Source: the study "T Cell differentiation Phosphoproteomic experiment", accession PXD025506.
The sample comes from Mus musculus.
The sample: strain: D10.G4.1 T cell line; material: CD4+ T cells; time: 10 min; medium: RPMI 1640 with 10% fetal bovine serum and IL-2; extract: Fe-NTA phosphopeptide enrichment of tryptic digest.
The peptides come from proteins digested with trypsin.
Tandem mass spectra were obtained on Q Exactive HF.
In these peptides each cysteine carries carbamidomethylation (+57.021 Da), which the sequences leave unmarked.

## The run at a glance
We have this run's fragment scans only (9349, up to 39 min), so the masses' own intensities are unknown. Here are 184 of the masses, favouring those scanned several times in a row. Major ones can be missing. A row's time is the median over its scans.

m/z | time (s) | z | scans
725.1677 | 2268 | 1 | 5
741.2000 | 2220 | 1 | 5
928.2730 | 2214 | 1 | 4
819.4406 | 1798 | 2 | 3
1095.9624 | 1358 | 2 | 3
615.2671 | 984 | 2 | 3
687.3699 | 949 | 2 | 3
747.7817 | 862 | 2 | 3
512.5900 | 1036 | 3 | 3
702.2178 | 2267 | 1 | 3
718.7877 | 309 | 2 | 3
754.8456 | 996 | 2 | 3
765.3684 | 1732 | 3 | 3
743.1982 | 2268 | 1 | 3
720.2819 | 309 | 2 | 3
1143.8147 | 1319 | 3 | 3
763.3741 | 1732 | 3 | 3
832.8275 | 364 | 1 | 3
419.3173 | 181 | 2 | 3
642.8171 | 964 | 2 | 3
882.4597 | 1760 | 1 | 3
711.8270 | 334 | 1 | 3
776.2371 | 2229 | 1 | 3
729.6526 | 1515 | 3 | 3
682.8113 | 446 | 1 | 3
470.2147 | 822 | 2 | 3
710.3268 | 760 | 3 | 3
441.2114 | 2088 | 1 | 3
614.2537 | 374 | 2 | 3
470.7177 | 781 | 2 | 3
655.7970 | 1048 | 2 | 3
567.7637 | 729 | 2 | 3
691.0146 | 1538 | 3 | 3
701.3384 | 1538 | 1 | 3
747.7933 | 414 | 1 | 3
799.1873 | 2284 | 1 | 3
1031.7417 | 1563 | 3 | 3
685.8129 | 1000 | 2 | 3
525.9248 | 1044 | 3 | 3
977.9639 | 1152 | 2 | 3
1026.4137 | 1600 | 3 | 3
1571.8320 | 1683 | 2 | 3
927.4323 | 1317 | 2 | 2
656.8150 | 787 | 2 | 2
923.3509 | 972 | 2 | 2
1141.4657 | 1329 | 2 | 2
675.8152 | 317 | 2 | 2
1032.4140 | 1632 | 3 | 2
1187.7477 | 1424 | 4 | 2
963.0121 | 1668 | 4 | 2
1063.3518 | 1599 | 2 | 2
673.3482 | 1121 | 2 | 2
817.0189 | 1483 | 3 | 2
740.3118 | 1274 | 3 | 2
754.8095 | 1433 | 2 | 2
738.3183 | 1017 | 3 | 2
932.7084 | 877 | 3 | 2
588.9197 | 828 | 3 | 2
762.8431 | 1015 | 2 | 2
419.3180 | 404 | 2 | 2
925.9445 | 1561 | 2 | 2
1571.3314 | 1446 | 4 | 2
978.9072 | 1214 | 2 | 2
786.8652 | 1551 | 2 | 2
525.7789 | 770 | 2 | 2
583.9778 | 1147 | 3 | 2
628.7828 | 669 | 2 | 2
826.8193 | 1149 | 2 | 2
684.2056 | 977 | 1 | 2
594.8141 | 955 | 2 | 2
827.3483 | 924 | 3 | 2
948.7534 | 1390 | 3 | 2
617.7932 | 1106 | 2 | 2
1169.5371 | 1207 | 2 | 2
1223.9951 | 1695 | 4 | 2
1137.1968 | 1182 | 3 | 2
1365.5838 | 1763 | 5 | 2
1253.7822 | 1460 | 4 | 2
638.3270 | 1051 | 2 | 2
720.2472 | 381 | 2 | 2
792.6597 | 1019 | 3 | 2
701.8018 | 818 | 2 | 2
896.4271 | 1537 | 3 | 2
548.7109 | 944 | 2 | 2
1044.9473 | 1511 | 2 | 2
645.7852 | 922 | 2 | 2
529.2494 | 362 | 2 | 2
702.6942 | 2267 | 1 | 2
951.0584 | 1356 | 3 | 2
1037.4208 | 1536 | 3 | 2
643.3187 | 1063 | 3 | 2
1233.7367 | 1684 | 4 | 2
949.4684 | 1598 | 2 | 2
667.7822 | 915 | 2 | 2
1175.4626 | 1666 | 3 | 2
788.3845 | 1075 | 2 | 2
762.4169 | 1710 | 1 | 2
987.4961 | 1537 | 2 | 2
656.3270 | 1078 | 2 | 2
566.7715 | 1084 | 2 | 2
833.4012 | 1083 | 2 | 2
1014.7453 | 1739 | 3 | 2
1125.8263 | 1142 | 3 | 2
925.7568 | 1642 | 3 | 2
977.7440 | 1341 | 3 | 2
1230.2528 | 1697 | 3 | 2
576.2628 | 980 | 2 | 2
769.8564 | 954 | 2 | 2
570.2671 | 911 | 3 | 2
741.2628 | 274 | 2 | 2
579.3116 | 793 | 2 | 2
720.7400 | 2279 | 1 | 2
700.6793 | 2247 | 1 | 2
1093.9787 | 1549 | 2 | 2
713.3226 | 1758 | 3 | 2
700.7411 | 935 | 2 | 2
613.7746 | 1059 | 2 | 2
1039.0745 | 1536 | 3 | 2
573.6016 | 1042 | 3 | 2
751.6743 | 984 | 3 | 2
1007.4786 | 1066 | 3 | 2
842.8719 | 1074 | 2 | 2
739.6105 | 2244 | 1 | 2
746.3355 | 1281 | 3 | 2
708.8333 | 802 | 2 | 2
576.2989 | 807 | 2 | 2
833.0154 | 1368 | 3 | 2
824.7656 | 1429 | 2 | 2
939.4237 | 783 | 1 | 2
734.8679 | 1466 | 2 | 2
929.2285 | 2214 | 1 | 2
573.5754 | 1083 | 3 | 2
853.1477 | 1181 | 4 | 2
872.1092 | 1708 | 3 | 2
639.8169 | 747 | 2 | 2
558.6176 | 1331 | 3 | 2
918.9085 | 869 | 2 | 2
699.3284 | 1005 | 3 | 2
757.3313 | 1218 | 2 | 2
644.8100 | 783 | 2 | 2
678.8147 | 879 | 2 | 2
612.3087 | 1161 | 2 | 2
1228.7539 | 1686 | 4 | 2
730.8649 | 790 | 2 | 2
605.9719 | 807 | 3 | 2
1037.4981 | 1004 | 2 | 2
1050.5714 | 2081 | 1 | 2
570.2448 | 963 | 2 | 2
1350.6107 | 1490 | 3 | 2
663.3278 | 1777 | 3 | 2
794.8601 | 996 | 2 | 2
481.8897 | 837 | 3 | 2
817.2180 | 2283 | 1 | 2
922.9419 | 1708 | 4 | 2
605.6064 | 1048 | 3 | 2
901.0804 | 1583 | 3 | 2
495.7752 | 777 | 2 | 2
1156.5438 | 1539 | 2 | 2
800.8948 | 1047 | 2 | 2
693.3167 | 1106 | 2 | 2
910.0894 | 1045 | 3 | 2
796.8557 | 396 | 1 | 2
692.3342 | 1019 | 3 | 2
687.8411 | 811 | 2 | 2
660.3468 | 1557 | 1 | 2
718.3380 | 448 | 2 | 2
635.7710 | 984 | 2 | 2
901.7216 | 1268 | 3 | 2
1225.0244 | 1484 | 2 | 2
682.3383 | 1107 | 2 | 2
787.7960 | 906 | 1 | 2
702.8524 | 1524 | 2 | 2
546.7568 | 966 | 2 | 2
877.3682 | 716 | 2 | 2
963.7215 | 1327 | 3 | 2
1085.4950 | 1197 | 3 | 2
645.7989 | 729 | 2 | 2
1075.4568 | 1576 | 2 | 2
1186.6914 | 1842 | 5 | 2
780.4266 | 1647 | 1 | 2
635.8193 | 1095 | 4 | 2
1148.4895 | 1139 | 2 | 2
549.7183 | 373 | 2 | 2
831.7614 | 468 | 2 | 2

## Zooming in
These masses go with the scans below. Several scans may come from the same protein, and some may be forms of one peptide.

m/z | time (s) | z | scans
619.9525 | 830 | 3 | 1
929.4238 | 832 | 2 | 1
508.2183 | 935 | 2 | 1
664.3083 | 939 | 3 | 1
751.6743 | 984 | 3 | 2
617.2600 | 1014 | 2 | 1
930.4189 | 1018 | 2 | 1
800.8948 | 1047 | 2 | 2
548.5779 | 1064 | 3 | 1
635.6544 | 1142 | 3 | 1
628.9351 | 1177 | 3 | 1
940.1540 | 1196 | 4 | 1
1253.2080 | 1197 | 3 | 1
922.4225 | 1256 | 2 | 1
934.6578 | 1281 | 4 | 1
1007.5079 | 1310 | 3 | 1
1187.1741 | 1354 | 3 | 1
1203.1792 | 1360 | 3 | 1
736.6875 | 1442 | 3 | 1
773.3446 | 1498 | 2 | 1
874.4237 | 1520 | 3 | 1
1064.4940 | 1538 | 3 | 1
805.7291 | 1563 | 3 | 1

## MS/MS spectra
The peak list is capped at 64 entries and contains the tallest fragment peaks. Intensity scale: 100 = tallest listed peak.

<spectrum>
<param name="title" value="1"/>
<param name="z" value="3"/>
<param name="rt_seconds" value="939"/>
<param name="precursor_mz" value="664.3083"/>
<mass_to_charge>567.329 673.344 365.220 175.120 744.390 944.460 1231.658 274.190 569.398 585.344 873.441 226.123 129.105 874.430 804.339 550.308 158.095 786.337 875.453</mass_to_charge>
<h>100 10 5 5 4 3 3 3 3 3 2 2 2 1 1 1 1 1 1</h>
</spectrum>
Identified fragments: 175.120 (y1), 673.344 (y6), 744.390 (y7), 944.460 (y9), 158.095 (y1-NH3), 550.308 (b6-H3PO4), 804.339 (b8-H2O)
Top candidate: KSS[Phospho]PPASSPQAEAPTGGWR (0.45); else KSSPPASS[Phospho]PQAEAPTGGWR (0.20); else KS[Phospho]SPPASSPQAEAPTGGWR (0.15); else KSSPPAS[Phospho]SPQAEAPTGGWR (0.05)
The peaks do not settle the modification site.
Source protein: G protein-coupled receptor kinase (GRK6, O70296)

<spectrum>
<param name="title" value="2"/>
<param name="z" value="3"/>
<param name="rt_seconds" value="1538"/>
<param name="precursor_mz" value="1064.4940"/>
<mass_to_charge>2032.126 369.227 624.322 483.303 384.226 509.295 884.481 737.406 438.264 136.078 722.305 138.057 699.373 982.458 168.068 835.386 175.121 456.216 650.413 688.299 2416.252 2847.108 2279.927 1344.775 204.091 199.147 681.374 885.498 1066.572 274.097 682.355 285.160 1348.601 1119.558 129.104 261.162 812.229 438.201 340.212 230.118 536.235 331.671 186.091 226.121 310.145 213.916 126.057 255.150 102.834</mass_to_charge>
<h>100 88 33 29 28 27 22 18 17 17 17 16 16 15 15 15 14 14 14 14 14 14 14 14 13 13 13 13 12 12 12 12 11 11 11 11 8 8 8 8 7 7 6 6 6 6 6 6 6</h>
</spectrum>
Identified fragments: 175.121 (y1), 369.227 (y3), 536.235 (y4), 835.386 (y7), 982.458 (y8), 199.147 (b2), 384.226 (b4), 483.303 (b5), 699.373 (b7), 255.150 (y2-NH3), 509.295 (y5-H3PO4), 624.322 (y6-H3PO4), 737.406 (y7-H3PO4), 884.481 (y8-H3PO4), 722.305 (y12-H2O 2+), 681.374 (b7-H2O), 682.355 (b7-NH3), 285.160 (int(VAN)), 456.216 (int(PETQ)), 136.078 (imm(Y))
Top candidate: VVANVSEPETQYSVLNSNDYFIDAS[Phospho]PPR (0.90)
Source protein: Lysine-rich nucleolar protein 1 (Knop1, Q9Z2Q2)

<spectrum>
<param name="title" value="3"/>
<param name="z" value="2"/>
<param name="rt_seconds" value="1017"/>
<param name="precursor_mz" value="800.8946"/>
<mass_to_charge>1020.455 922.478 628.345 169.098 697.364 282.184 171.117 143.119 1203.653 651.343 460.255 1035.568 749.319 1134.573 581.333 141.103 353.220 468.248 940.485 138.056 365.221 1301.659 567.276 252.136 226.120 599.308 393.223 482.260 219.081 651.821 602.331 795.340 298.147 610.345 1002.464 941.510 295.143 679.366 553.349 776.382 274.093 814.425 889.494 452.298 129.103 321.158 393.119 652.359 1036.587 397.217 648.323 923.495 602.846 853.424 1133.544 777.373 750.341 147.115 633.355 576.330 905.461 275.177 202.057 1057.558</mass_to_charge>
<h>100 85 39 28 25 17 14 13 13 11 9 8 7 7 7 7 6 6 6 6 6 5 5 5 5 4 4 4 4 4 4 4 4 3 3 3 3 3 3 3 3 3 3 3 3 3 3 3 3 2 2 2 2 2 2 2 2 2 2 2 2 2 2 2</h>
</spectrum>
Identified fragments: 147.115 (y1), 460.255 (y6), 628.345 (y8), 795.340 (y9), 1020.455 (y11), 1133.544 (y12), 567.276 (y12 2+), 171.117 (b2), 468.248 (b5), 581.333 (b6), 129.103 (y1-H2O), 697.364 (y9-H3PO4), 922.478 (y11-H3PO4), 1035.568 (y12-H3PO4), 1203.653 (y14-H3PO4), 602.331 (y14-H3PO4 2+), 143.119 (a2), 141.103 (int(PA-CO)), 169.098 (int(PA)), 226.120 (int(PQ)), 282.184 (int(PAL)), 393.119 (int(PQS[Phospho]))
Top candidate: AVEPALPQS[Phospho]PAGGAGAK (0.90)
Source protein: Ribosome biogenesis protein SLX9 homolog (Slx9, P58468)

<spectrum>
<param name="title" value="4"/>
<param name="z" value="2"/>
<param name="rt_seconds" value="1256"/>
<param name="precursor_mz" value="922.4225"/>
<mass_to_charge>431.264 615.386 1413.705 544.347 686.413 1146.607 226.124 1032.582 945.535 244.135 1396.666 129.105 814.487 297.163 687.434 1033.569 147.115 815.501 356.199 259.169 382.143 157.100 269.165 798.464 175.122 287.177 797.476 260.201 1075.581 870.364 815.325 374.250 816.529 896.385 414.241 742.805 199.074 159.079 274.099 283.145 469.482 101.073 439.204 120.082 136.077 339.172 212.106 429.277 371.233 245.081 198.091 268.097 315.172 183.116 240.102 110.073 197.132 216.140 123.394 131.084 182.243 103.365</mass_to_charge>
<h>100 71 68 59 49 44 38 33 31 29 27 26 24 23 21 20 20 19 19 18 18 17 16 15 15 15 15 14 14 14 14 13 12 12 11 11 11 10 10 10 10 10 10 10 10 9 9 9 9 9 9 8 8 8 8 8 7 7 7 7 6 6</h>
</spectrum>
Identified fragments: 147.115 (y1), 260.201 (y2), 374.250 (y3), 431.264 (y4), 544.347 (y5), 615.386 (y6), 686.413 (y7), 814.487 (y8), 945.535 (y9), 1032.582 (y10), 1146.607 (y11), 157.100 (b2), 244.135 (b3), 315.172 (b4), 414.241 (y4-NH3), 797.476 (y8-NH3), 226.124 (b3-H2O), 297.163 (b4-H2O), 129.105 (a2), 216.140 (a3), 287.177 (a4), 356.199 (int(ALGN)), 101.073 (imm(Q))
Top candidate: VGSASS[Phospho]ENSMQAALGNLK (0.50); else VGSAS[Phospho]SENSMQAALGNLK (0.45)
The peaks do not settle the modification site.
Source protein: RAS protein activator like-3 (Rasal3, Q8C2K5)

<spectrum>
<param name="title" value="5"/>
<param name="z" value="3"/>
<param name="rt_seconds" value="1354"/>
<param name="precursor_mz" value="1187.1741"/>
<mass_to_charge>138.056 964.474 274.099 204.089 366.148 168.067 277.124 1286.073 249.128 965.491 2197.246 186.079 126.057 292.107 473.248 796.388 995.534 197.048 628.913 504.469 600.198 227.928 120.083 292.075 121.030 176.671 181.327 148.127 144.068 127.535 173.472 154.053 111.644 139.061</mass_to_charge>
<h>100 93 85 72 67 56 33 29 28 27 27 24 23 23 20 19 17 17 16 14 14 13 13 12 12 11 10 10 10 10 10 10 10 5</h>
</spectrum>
Identified fragments: none made
Top candidate: unassigned

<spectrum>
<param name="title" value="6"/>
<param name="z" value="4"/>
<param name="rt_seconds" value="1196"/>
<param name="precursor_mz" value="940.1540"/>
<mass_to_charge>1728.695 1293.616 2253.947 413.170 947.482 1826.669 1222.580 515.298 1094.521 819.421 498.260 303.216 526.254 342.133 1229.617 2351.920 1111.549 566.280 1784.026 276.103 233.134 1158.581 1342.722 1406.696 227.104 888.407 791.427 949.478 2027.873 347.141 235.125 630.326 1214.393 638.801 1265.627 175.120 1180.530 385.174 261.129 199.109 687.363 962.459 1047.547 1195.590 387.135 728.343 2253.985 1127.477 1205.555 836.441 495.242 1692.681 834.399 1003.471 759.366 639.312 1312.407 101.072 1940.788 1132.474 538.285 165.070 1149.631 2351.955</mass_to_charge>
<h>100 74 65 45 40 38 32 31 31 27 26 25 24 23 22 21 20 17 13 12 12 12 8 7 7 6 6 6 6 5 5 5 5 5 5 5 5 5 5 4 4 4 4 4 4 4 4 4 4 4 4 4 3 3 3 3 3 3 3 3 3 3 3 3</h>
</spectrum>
Identified fragments: 175.120 (y1), 303.216 (y2), 515.298 (y4), 630.326 (y5), 759.366 (y6), 888.407 (y7), 1132.474 (y9), 1826.669 (y15), 2351.920 (y20), 261.129 (b2), 495.242 (b4), 566.280 (b5), 819.421 (b8), 947.482 (b9), 1094.521 (b10), 1222.580 (b11), 1293.616 (b12), 1406.696 (b13), 1728.695 (y15-H3PO4), 2253.947 (y20-H3PO4), 1127.477 (y20-H3PO4 2+), 1158.581 (b11-CH4SO), 1205.555 (b11-NH3), 1229.617 (b12-CH4SO), 638.801 (b12-NH3 2+), 233.134 (a2), 538.285 (a5), 791.427 (a8), 1265.627 (a12), 199.109 (int(PE-CO)), 227.104 (int(PE)), 276.103 (int(QM[Oxidation])), 342.133 (int(PED)), 347.141 (int(M[Oxidation]QA)), 413.170 (int(PEDA)), 526.254 (int(PEDAI)), 101.072 (imm(Q))
Top candidate: M[Oxidation]LPHAPGVQM[Oxidation]QAIPEDAIPEES[Phospho]GDEDEEDPDKR (0.99)
Source protein: Histone deacetylase 1 (Hdac1, O09106)

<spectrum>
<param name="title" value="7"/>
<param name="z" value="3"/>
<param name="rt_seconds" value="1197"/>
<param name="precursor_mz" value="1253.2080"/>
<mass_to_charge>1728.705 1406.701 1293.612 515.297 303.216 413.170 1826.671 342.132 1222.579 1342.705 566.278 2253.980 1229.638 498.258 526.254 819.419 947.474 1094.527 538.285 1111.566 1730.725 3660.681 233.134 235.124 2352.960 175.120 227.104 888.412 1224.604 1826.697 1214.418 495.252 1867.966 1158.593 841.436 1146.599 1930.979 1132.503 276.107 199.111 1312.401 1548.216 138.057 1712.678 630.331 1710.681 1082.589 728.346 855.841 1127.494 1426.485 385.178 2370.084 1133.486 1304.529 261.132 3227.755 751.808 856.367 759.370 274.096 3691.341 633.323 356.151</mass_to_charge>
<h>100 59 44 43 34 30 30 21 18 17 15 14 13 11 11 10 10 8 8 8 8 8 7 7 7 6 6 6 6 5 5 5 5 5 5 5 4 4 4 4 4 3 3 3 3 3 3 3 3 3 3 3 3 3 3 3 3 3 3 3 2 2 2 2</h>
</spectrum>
The same neutral mass as scan 6, in a different charge state and at about the same time. The peaks in common include that scan's b13, y1, y2, y4, y5, y6, y7 and y15.
Identified fragments: 175.120 (y1), 303.216 (y2), 515.297 (y4), 630.331 (y5), 759.370 (y6), 888.412 (y7), 1304.529 (y11), 1826.671 (y15), 261.132 (b2), 566.278 (b5), 819.419 (b8), 947.474 (b9), 1094.527 (b10), 1222.579 (b11), 1293.612 (b12), 1406.701 (b13), 751.808 (y13-H3PO4 2+), 1728.705 (y15-H3PO4), 1342.705 (b13-CH4SO), 233.134 (a2), 538.285 (a5), 227.104 (int(PE)), 342.132 (int(PED)), 413.170 (int(PEDA)), 526.254 (int(PEDAI))
Top candidate: M[Oxidation]LPHAPGVQM[Oxidation]QAIPEDAIPEES[Phospho]GDEDEEDPDKR (0.99)
Source protein: Histone deacetylase 1 (Hdac1, O09106)

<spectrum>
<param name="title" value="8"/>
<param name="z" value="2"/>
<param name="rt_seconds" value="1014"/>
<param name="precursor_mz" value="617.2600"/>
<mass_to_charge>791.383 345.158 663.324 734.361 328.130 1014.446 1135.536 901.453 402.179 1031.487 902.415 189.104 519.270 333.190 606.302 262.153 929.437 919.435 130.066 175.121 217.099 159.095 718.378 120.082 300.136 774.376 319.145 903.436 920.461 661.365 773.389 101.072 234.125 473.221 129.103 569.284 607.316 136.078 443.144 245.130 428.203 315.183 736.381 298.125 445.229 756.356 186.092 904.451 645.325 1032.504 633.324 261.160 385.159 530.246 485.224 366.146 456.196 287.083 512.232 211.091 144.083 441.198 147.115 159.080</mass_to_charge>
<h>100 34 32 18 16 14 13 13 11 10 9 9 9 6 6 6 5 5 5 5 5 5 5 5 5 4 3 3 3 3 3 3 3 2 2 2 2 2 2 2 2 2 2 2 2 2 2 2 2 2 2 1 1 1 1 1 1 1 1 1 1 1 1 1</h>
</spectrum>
Identified fragments: 175.121 (y1), 262.153 (y2), 333.190 (y3), 519.270 (y4), 606.302 (y5), 663.324 (y6), 734.361 (y7), 791.383 (y8), 919.435 (y9), 315.183 (y3-H2O), 902.415 (y9-NH3), 217.099 (b2-H3PO4), 345.158 (b3-H3PO4), 402.179 (b4-H3PO4), 473.221 (b5-H3PO4), 287.083 (a2), 101.072 (imm(Q)), 120.082 (imm(F))
Top candidate: S[Phospho]FQGAGSWASR (0.99)
Source protein: RAS protein activator like-3 (Rasal3, Q8C2K5)

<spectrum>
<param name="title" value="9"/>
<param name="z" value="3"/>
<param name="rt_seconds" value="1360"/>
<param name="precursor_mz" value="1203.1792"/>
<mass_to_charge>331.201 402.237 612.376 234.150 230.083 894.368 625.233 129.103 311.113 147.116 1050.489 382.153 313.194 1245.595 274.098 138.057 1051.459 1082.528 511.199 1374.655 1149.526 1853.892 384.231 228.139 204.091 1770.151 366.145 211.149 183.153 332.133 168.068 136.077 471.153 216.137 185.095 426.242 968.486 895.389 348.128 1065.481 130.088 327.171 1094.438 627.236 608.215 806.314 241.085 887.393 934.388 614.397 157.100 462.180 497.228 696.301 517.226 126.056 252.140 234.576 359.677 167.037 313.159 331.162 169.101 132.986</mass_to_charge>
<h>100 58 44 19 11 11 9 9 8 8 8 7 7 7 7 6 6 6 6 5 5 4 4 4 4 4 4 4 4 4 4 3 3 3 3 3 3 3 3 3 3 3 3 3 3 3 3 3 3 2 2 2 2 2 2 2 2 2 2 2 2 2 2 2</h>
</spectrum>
Identified fragments: 147.116 (y1), 234.150 (y2), 331.201 (y3), 402.237 (y4), 612.376 (y6), 1065.481 (y10), 311.113 (b2), 382.153 (b3), 511.199 (b4), 625.233 (b5), 894.368 (b8), 1149.526 (b11), 129.103 (y1-H2O), 130.088 (y1-NH3), 216.137 (y2-H2O), 313.194 (y3-H2O), 157.100 (y3-H2O 2+), 384.231 (y4-H2O), 1082.528 (y11-H3PO4), 1245.595 (y12-H3PO4), 608.215 (b5-NH3), 806.314 (b7-NH3), 887.393 (b9-CH4SO), 185.095 (int(PS)), 327.171 (int(PTAG)), 136.077 (imm(Y))
Top candidate: YM[Oxidation]AENPTAGVVQEEEEDNLEYDS[Phospho]DGNPIAPSK (0.90)
Source protein: ATP-dependent RNA helicase DDX42 (Ddx42, Q810A7)

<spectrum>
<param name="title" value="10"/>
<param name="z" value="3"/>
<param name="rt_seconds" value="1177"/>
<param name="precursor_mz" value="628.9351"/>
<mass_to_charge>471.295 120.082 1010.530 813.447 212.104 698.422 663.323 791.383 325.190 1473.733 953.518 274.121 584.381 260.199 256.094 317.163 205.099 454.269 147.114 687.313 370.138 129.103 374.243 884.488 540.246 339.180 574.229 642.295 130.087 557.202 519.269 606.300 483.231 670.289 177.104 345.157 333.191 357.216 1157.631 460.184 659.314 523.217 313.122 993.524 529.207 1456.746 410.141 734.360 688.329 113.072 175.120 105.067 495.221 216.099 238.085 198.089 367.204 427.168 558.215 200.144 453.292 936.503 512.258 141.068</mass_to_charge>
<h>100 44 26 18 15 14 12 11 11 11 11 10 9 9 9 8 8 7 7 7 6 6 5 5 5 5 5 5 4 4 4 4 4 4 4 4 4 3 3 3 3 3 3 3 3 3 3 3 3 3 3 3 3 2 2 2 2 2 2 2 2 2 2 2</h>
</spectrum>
Identified fragments: 175.120 (y1), 333.191 (y3), 519.269 (y4), 606.300 (y5), 663.323 (y6), 734.360 (y7), 791.383 (y8), 216.099 (b2), 410.141 (b6 2+), 198.089 (b2-H2O), 120.082 (imm(F))
Top candidate: SQS[Phospho]LRS[Phospho]FQGAGSWASR (0.50); else S[Phospho]QSLRS[Phospho]FQGAGSWASR (0.35); else S[Phospho]QS[Phospho]LRSFQGAGSWASR (0.15)
The peaks do not settle the modification site.
Source protein: RAS protein activator like-3 (Rasal3, Q8C2K5)

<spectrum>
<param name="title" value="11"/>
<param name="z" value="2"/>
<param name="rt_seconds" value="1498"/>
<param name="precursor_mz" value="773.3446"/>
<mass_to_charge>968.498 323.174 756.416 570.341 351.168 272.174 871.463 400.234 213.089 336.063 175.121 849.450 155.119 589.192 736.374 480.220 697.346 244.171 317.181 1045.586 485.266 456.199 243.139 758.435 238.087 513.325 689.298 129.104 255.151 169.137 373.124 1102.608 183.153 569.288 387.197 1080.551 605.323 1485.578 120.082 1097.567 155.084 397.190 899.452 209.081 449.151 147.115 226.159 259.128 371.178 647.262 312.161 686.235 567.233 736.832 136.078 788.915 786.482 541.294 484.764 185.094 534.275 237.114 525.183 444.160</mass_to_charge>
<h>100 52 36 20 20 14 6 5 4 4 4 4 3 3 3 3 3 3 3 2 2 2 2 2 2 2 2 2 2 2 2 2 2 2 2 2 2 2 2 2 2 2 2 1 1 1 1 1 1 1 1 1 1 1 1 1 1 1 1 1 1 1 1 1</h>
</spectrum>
Identified fragments: 175.121 (y1), 272.174 (y2), 400.234 (y3), 513.325 (y4), 570.341 (y5), 756.416 (y6), 968.498 (y8), 336.063 (b3), 449.151 (b4), 255.151 (y2-NH3), 238.087 (b3-H3PO4), 351.168 (b4-H3PO4), 185.094 (int(PD-CO)), 213.089 (int(PD))
Top candidate: [Gln->pyro-Glu]-QGS[Phospho]LEPDWGLQPR (0.99)
Source protein: Transmembrane protein C16orf54 homolog (Q8C708)

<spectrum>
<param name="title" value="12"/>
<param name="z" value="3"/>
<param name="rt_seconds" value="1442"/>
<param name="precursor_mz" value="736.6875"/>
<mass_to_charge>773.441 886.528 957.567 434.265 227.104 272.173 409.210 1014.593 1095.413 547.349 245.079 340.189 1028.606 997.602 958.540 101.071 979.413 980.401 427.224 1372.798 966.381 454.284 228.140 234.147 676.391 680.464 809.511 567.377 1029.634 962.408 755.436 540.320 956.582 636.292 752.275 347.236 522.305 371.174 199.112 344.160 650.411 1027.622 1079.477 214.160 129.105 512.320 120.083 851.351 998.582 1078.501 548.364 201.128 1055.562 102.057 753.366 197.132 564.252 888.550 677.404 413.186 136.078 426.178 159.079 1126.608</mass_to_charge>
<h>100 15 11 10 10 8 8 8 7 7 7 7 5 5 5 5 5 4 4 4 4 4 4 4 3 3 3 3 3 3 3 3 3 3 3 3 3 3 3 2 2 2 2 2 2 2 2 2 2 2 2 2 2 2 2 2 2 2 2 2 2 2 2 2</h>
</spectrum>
Identified fragments: 234.147 (y2), 347.236 (y3), 434.265 (y4), 547.349 (y5), 676.391 (y6), 773.441 (y7), 886.528 (y8), 1014.593 (y9), 752.275 (b7), 851.351 (b8), 966.381 (b9), 1095.413 (b10), 129.105 (y1-H2O), 755.436 (y7-H2O), 753.366 (b8-H3PO4), 227.104 (int(PE)), 245.079 (int(DE)), 340.189 (int(IPE)), 427.224 (int(PEIS)), 101.071 (imm(Q)), 102.057 (imm(E))
Top candidate: ATS[Phospho]PSNNVDEVQIPEISLSK (0.65); else ATSPS[Phospho]NNVDEVQIPEISLSK (0.25); else AT[Phospho]SPSNNVDEVQIPEISLSK (0.10)
The peaks do not settle the modification site.
Source protein: Lysine-rich nucleolar protein 1 (Knop1, Q9Z2Q2)

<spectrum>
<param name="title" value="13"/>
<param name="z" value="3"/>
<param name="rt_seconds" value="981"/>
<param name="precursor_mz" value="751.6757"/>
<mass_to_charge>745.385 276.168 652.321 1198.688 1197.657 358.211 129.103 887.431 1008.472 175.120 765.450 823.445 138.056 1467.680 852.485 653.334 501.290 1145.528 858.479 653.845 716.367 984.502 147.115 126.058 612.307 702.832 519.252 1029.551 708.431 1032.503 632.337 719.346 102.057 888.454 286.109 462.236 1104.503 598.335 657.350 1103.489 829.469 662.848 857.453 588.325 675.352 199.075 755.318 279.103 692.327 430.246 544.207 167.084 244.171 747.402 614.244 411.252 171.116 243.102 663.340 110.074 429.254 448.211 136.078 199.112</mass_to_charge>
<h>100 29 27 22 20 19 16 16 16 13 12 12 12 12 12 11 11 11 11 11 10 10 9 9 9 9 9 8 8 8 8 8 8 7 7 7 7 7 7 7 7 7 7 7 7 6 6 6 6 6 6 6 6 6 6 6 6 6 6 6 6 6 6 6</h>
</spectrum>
Identified fragments: none made
Top candidate: unknown

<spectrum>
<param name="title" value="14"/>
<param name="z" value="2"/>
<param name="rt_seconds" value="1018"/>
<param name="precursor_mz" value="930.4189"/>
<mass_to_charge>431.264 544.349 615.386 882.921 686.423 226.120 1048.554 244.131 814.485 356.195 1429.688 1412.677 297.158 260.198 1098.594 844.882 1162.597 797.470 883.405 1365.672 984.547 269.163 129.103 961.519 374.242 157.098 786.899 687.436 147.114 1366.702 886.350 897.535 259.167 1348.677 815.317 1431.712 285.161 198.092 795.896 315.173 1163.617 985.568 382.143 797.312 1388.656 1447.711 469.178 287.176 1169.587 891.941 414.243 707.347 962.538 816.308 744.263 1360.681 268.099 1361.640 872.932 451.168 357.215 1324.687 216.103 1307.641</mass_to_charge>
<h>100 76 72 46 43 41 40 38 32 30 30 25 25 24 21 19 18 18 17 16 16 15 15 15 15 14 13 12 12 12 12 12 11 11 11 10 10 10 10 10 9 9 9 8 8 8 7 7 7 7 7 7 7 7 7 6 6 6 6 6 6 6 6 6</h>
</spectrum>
Identified fragments: 147.114 (y1), 260.198 (y2), 374.242 (y3), 431.264 (y4), 544.349 (y5), 615.386 (y6), 686.423 (y7), 814.485 (y8), 961.519 (y9), 1048.554 (y10), 1162.597 (y11), 157.098 (b2), 244.131 (b3), 357.215 (y3-NH3), 984.547 (y10-CH4SO), 1098.594 (y11-CH4SO), 226.120 (b3-H2O), 297.158 (b4-H2O), 129.103 (a2), 356.195 (int(ALGN))
Top candidate: VGSASS[Phospho]ENSM[Oxidation]QAALGNLK (0.65); else VGSAS[Phospho]SENSM[Oxidation]QAALGNLK (0.30)
The peaks do not settle the modification site.
Source protein: RAS protein activator like-3 (Rasal3, Q8C2K5)

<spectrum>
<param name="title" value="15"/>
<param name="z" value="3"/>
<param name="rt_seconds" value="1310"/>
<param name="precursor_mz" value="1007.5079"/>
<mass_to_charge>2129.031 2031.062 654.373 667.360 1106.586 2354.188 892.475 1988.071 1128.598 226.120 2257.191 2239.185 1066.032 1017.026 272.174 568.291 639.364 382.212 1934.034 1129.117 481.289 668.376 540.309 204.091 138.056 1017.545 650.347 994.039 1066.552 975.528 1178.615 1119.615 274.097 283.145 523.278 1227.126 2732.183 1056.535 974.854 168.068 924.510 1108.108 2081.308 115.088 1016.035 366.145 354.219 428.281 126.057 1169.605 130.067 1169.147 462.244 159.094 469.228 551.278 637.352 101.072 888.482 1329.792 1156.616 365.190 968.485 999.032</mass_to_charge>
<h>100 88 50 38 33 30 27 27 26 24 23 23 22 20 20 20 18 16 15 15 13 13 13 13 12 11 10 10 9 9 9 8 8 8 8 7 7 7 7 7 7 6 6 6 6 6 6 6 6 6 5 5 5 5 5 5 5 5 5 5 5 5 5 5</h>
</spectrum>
Identified fragments: 272.174 (y2), 428.281 (y3), 654.373 (y5), 2129.031 (y19), 2354.188 (y21), 1227.126 (y22 2+), 469.228 (b4), 568.291 (b5), 667.360 (b6), 892.475 (b8), 637.352 (y5-NH3), 1934.034 (y18-H3PO4), 2031.062 (y19-H3PO4), 1016.035 (y19-H3PO4 2+), 1128.598 (y21-H3PO4 2+), 639.364 (a6), 974.854 (parent-H3PO4 3+), 226.120 (int(PQ)), 283.145 (int(PQG)), 382.212 (int(PQGV)), 101.072 (imm(Q)), 159.094 (imm(W))
Top candidate: WPQGVVPQPPPSTPATTEITTT[Phospho]PERPR (0.45); else WPQGVVPQPPPST[Phospho]PATTEITTTPERPR (0.10); else WPQGVVPQPPPSTPATTEIT[Phospho]TTPERPR (0.05); else WPQGVVPQPPPS[Phospho]TPATTEITTTPERPR (0.05); else something unlisted (0.35)
The peaks do not settle the modification site.
Source protein: Multifunctional protein CAD (Cad, B2RQC6), if the peptide is right

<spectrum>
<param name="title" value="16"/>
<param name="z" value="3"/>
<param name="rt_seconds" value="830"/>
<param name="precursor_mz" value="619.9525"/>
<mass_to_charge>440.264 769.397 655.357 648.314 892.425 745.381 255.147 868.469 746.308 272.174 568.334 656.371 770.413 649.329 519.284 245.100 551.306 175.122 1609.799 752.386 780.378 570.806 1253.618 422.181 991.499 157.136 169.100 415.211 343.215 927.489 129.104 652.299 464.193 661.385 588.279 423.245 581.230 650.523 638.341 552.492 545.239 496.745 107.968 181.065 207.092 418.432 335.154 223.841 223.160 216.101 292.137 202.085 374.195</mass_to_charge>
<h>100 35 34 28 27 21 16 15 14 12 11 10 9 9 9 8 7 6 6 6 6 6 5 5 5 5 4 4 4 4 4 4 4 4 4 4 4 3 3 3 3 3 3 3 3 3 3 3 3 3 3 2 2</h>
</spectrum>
Identified fragments: 175.122 (y1), 272.174 (y2), 343.215 (y3), 440.264 (y4), 568.334 (y5), 655.357 (y6), 769.397 (y7), 868.469 (y8), 245.100 (b4 2+), 422.181 (b7 2+), 545.239 (b9 2+), 255.147 (y2-NH3), 423.245 (y4-NH3), 551.306 (y5-NH3), 638.341 (y6-NH3), 752.386 (y7-NH3), 648.314 (b6-H3PO4), 745.381 (b7-H3PO4), 157.136 (a2), 169.100 (int(PA)), 202.085 (int(NS)), 216.101 (int(SQ))
Top candidate: ALS[Phospho]HQEPM[Oxidation]VNSQPAPR (0.99)
Source protein: RAS protein activator like-3 (Rasal3, Q8C2K5)

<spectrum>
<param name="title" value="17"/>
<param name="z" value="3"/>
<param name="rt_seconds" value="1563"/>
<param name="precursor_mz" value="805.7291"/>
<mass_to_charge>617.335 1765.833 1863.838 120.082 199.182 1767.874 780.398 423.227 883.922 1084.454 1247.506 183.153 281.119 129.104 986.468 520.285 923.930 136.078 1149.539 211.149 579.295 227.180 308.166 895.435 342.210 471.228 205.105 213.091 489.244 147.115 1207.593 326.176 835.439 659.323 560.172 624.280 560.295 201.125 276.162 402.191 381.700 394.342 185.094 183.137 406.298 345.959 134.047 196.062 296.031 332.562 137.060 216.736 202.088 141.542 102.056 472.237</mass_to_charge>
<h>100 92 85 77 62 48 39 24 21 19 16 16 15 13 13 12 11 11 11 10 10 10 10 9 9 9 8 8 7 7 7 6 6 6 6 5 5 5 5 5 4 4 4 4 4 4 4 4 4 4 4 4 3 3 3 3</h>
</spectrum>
Identified fragments: 147.115 (y1), 276.162 (y2), 423.227 (y3), 520.285 (y4), 617.335 (y5), 780.398 (y6), 895.435 (y7), 1863.838 (y15), 227.180 (b2), 342.210 (b3), 129.104 (y1-H2O), 381.700 (y6-H2O 2+), 1765.833 (y15-H3PO4), 923.930 (y15-NH3 2+), 199.182 (a2), 183.153 (int(PL-CO)), 185.094 (int(DP-CO)), 211.149 (int(PL)), 213.091 (int(DP)), 326.176 (int(IDP)), 471.228 (int(PPFE)), 489.244 (int(IDYP)), 102.056 (imm(E)), 120.082 (imm(F)), 136.078 (imm(Y))
Top candidate: IIDPLPPIDHS[Phospho]EIDYPPFEK (0.90)
Source protein: ATP-dependent RNA helicase DDX42 (Ddx42, Q810A7)

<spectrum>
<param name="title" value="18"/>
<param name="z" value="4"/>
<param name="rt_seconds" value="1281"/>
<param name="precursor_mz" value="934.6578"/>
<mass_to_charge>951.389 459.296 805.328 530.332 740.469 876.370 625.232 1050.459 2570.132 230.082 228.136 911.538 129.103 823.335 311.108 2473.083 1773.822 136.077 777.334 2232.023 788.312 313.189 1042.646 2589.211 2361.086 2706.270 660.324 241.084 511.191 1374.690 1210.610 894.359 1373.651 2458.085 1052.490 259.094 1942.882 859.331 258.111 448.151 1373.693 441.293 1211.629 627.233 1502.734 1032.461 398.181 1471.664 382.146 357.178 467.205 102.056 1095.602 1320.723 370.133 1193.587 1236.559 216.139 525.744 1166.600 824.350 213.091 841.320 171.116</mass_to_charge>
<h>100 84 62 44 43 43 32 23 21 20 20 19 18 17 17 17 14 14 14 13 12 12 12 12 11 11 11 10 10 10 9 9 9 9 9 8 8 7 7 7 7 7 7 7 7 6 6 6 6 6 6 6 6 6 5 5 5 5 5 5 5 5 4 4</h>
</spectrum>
Compared with scan 9, the neutral mass is about 128.09 Da heavier. Shared peaks include that scan's b2, b3, b4 and b5. Moved by the same mass: that scan's y3 to 459.296 (y4 here), y4 to 530.332 (y5 here), y6 to 740.469 (y7 here).
Identified fragments: 459.296 (y4), 530.332 (y5), 740.469 (y7), 911.538 (y9), 1471.664 (y13), 777.334 (y20 3+), 311.108 (b2), 382.146 (b3), 511.191 (b4), 625.232 (b5), 823.335 (b7), 951.389 (b9), 1050.459 (b10), 129.103 (y1-H2O), 1210.610 (y12-H3PO4), 1373.693 (y13-H3PO4), 1502.734 (y14-H3PO4), 2232.023 (y20-H3PO4), 805.328 (b7-H2O), 876.370 (b8-H2O), 1032.461 (b10-H2O), 228.136 (int(VQ)), 241.084 (int(EE-H2O)), 258.111 (int(QE)), 259.094 (int(EE)), 313.189 (int(PSK)), 357.178 (int(VQE)), 102.056 (imm(E)), 136.077 (imm(Y)), 1374.690 (y13-H3PO4 isotope)
Top candidate: YM[Oxidation]AENPTAGVVQEEEEDNLEYDS[Phospho]DGNPIAPSKK (0.99)
Source protein: ATP-dependent RNA helicase DDX42 (Ddx42, Q810A7)

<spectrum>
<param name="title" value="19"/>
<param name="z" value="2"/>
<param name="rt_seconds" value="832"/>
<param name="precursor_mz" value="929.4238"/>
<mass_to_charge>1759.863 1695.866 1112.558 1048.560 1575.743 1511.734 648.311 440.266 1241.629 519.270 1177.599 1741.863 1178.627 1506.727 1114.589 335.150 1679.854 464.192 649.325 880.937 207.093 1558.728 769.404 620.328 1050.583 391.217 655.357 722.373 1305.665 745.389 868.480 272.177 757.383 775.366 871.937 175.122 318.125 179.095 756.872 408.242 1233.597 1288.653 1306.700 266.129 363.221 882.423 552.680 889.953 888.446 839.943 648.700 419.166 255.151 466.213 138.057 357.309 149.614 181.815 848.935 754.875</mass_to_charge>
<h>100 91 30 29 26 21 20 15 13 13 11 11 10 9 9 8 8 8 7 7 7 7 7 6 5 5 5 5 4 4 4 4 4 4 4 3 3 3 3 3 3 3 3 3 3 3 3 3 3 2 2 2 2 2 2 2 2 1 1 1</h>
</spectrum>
Same neutral mass as scan 16, at another charge and at about the same time. Recurring here: that scan's y1, y2, y4, y6, y7 and y8.
Identified fragments: 175.122 (y1), 272.177 (y2), 440.266 (y4), 655.357 (y6), 769.404 (y7), 868.480 (y8), 1112.558 (y10), 1241.629 (y11), 1506.727 (y13), 255.151 (y2-NH3), 1048.560 (y10-CH4SO), 1305.665 (y12-CH4SO), 1575.743 (y14-H3PO4), 391.217 (b4-H3PO4), 519.270 (b5-H3PO4), 648.311 (b6-H3PO4)
Top candidate: ALS[Phospho]HQEPM[Oxidation]VNSQPAPR (0.99)
Source protein: RAS protein activator like-3 (Rasal3, Q8C2K5)

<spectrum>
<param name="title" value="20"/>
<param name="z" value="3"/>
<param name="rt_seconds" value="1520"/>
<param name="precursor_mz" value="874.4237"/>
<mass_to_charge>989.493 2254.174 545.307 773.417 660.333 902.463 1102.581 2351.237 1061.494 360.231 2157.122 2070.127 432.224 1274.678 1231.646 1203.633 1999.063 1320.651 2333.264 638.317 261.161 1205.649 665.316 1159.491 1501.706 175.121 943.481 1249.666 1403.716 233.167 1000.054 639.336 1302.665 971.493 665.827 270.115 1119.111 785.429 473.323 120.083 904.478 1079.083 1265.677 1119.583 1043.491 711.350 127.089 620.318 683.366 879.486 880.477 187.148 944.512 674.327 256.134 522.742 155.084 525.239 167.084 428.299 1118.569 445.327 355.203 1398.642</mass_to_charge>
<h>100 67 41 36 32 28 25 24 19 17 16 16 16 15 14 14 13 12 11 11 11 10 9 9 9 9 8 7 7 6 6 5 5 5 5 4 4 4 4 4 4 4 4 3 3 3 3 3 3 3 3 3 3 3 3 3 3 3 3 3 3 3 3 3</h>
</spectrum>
Identified fragments: 175.121 (y1), 432.224 (y4), 545.307 (y5), 660.333 (y6), 773.417 (y7), 902.463 (y8), 989.493 (y9), 1102.581 (y10), 1203.633 (y11), 1274.678 (y12), 880.477 (y16 2+), 270.115 (b3), 525.239 (b6), 638.317 (b7), 971.493 (y9-H2O), 943.481 (y18-H3PO4 2+), 1999.063 (y19-H3PO4), 2070.127 (y20-H3PO4), 2157.122 (y21-H3PO4), 1079.083 (y21-H3PO4 2+), 2254.174 (y22-H3PO4), 2351.237 (y23-H3PO4), 620.318 (b7-H2O), 1320.651 (b14-H3PO4), 1501.706 (b15-H2O), 711.350 (b15-H3PO4 2+), 155.084 (int(GP))
Top candidate: DGPPSALGS[Phospho]RESLATLSELDLGAER (0.70); else DGPPSALGSRES[Phospho]LATLSELDLGAER (0.25)
The peaks do not settle the modification site.
Source protein: RAS protein activator like-3 (Rasal3, Q8C2K5)

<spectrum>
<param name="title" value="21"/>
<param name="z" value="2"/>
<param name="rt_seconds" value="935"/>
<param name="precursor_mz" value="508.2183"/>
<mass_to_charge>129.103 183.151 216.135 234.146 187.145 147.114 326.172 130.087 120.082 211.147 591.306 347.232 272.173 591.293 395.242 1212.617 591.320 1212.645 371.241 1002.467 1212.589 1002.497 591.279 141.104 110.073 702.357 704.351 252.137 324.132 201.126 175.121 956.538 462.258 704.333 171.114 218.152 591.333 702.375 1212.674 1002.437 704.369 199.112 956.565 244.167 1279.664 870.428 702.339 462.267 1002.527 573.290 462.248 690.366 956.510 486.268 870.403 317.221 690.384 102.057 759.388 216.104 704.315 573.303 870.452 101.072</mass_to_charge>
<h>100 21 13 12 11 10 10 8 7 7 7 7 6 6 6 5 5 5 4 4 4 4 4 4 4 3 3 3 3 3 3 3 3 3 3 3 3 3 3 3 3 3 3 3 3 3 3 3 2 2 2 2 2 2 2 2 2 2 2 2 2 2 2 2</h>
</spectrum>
Identified fragments: 175.121 (y1), 272.173 (y2), 371.241 (y3), 486.268 (y4), 702.357 (y6-H3PO4), 120.082 (imm(F))
Top candidate: TNS[Phospho]FDVPR (0.85); else something unlisted (0.15)
Source protein: Homeobox protein Rhox5 (Rhox5, P52651)

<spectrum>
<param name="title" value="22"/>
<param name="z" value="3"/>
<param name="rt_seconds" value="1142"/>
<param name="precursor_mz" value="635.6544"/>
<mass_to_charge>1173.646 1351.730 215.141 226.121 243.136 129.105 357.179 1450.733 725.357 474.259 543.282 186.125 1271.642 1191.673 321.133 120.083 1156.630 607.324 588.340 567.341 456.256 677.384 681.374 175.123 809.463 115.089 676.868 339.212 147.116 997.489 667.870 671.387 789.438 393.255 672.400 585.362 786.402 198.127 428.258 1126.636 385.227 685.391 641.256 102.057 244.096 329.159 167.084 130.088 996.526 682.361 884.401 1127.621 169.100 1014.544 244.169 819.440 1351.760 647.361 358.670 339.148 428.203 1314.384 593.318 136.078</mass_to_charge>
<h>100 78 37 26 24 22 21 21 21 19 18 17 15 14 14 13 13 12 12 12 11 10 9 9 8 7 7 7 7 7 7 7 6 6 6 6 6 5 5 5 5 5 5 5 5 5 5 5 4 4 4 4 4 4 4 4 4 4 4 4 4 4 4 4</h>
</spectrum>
Identified fragments: 147.116 (y1), 474.259 (y4), 641.256 (y5), 321.133 (y5 2+), 725.357 (y12 2+), 243.136 (b2), 357.179 (b3), 130.088 (y1-NH3), 543.282 (y5-H3PO4), 786.402 (y7-H3PO4), 1351.730 (y12-H3PO4), 215.141 (a2), 102.057 (imm(E))
Top candidate: LENVPQLNLDKS[Phospho]PTEK (0.90)
Source protein: Poly(ADP-ribose) glycohydrolase (Parg, O88622)

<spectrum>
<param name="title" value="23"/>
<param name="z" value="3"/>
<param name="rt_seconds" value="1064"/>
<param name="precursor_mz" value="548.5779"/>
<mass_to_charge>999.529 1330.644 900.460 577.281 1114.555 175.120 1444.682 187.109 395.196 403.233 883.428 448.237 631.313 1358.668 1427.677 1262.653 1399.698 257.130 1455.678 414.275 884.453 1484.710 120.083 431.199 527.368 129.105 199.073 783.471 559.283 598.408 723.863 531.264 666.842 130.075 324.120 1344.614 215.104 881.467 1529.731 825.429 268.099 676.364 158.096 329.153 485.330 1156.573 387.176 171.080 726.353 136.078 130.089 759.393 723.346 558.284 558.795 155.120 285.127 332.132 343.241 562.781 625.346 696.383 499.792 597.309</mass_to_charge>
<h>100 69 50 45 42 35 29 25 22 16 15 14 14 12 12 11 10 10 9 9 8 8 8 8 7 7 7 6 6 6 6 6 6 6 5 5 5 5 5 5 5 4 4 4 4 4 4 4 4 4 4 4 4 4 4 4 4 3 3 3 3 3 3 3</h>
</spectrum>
Against scan 21, the neutral mass is about 628.29 Da heavier. The peaks in common include scan 21's y1. Shifted by that mass: scan 21's y2 to 900.460 (y7 here), y3 to 999.529 (y8 here), y4 to 1114.555 (y9 here).
Identified fragments: 175.120 (y1), 403.233 (y3), 900.460 (y7), 999.529 (y8), 1114.555 (y9), 631.313 (y10 2+), 158.096 (y1-NH3), 883.428 (y7-NH3), 1330.644 (y11-H3PO4), 1444.682 (y12-H3PO4), 199.073 (b2-NH3), 187.109 (int(DV-CO)), 215.104 (int(DV)), 120.083 (imm(F))
Top candidate: TNS[Phospho]FDVPREDLDR (0.90); else T[Phospho]NSFDVPREDLDR (0.05)
The peaks do not settle the modification site.
Source protein: Homeobox protein Rhox5 (Rhox5, P52651)

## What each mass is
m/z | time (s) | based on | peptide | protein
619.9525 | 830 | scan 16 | ALS[Phospho]HQEPM[Oxidation]VNSQPAPR | Rasal3
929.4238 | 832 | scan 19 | ALS[Phospho]HQEPM[Oxidation]VNSQPAPR | Rasal3
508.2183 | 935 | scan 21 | TNS[Phospho]FDVPR | Rhox5
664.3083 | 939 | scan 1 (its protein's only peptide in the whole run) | KSS[Phospho]PPASSPQAEAPTGGWR (site uncertain) | GRK6 (rests on one peptide)
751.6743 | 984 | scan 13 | unknown | -
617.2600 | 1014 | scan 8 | S[Phospho]FQGAGSWASR | Rasal3
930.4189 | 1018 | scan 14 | VGSASS[Phospho]ENSM[Oxidation]QAALGNLK (site uncertain) | Rasal3
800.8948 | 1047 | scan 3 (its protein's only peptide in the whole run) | AVEPALPQS[Phospho]PAGGAGAK | Slx9 (rests on one peptide)
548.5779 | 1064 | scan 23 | TNS[Phospho]FDVPREDLDR (site uncertain) | Rhox5
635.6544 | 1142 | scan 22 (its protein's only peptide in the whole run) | LENVPQLNLDKS[Phospho]PTEK | Parg (rests on one peptide)
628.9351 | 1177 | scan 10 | SQS[Phospho]LRS[Phospho]FQGAGSWASR (site uncertain) | Rasal3
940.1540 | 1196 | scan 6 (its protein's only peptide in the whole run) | M[Oxidation]LPHAPGVQM[Oxidation]QAIPEDAIPEES[Phospho]GDEDEEDPDKR | Hdac1 (rests on one peptide)
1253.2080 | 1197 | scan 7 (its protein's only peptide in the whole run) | M[Oxidation]LPHAPGVQM[Oxidation]QAIPEDAIPEES[Phospho]GDEDEEDPDKR | Hdac1 (rests on one peptide)
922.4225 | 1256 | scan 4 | VGSASS[Phospho]ENSMQAALGNLK (site uncertain) | Rasal3
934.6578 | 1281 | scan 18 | YM[Oxidation]AENPTAGVVQEEEEDNLEYDS[Phospho]DGNPIAPSKK | Ddx42
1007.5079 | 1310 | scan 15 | WPQGVVPQPPPSTPATTEITTT[Phospho]PERPR (only a guess) | Cad, if the peptide is right
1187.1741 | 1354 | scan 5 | unknown | -
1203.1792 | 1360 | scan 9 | YM[Oxidation]AENPTAGVVQEEEEDNLEYDS[Phospho]DGNPIAPSK | Ddx42
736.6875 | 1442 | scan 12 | ATS[Phospho]PSNNVDEVQIPEISLSK (site uncertain) | Knop1
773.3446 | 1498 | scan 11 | [Gln->pyro-Glu]-QGS[Phospho]LEPDWGLQPR | Transmembrane protein C16orf54 homolog (Q8C708)
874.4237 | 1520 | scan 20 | DGPPSALGS[Phospho]RESLATLSELDLGAER (site uncertain) | Rasal3
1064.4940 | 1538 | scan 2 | VVANVSEPETQYSVLNSNDYFIDAS[Phospho]PPR | Knop1
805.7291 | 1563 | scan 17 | IIDPLPPIDHS[Phospho]EIDYPPFEK | Ddx42

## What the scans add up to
- Scans 2 and 12: 2 peptides of Lysine-rich nucleolar protein 1 (Knop1, Q9Z2Q2). These scans cover residues 27-74 of its 478 residues.
- Scans 4, 8, 10, 14, 16, 19 and 20: 5 peptides of RAS protein activator like-3 (Rasal3, Q8C2K5). These scans cover residues 72-87, 185-202, 248-272 and 811-826 of its 1041 residues.
- Scans 9, 17 and 18: 3 peptides of ATP-dependent RNA helicase DDX42 (Ddx42, Q810A7). These scans cover residues 163-215 of its 929 residues.
- Scans 21 and 23: 2 peptides of Homeobox protein Rhox5 (Rhox5, P52651). These scans cover residues 139-151 of its 210 residues.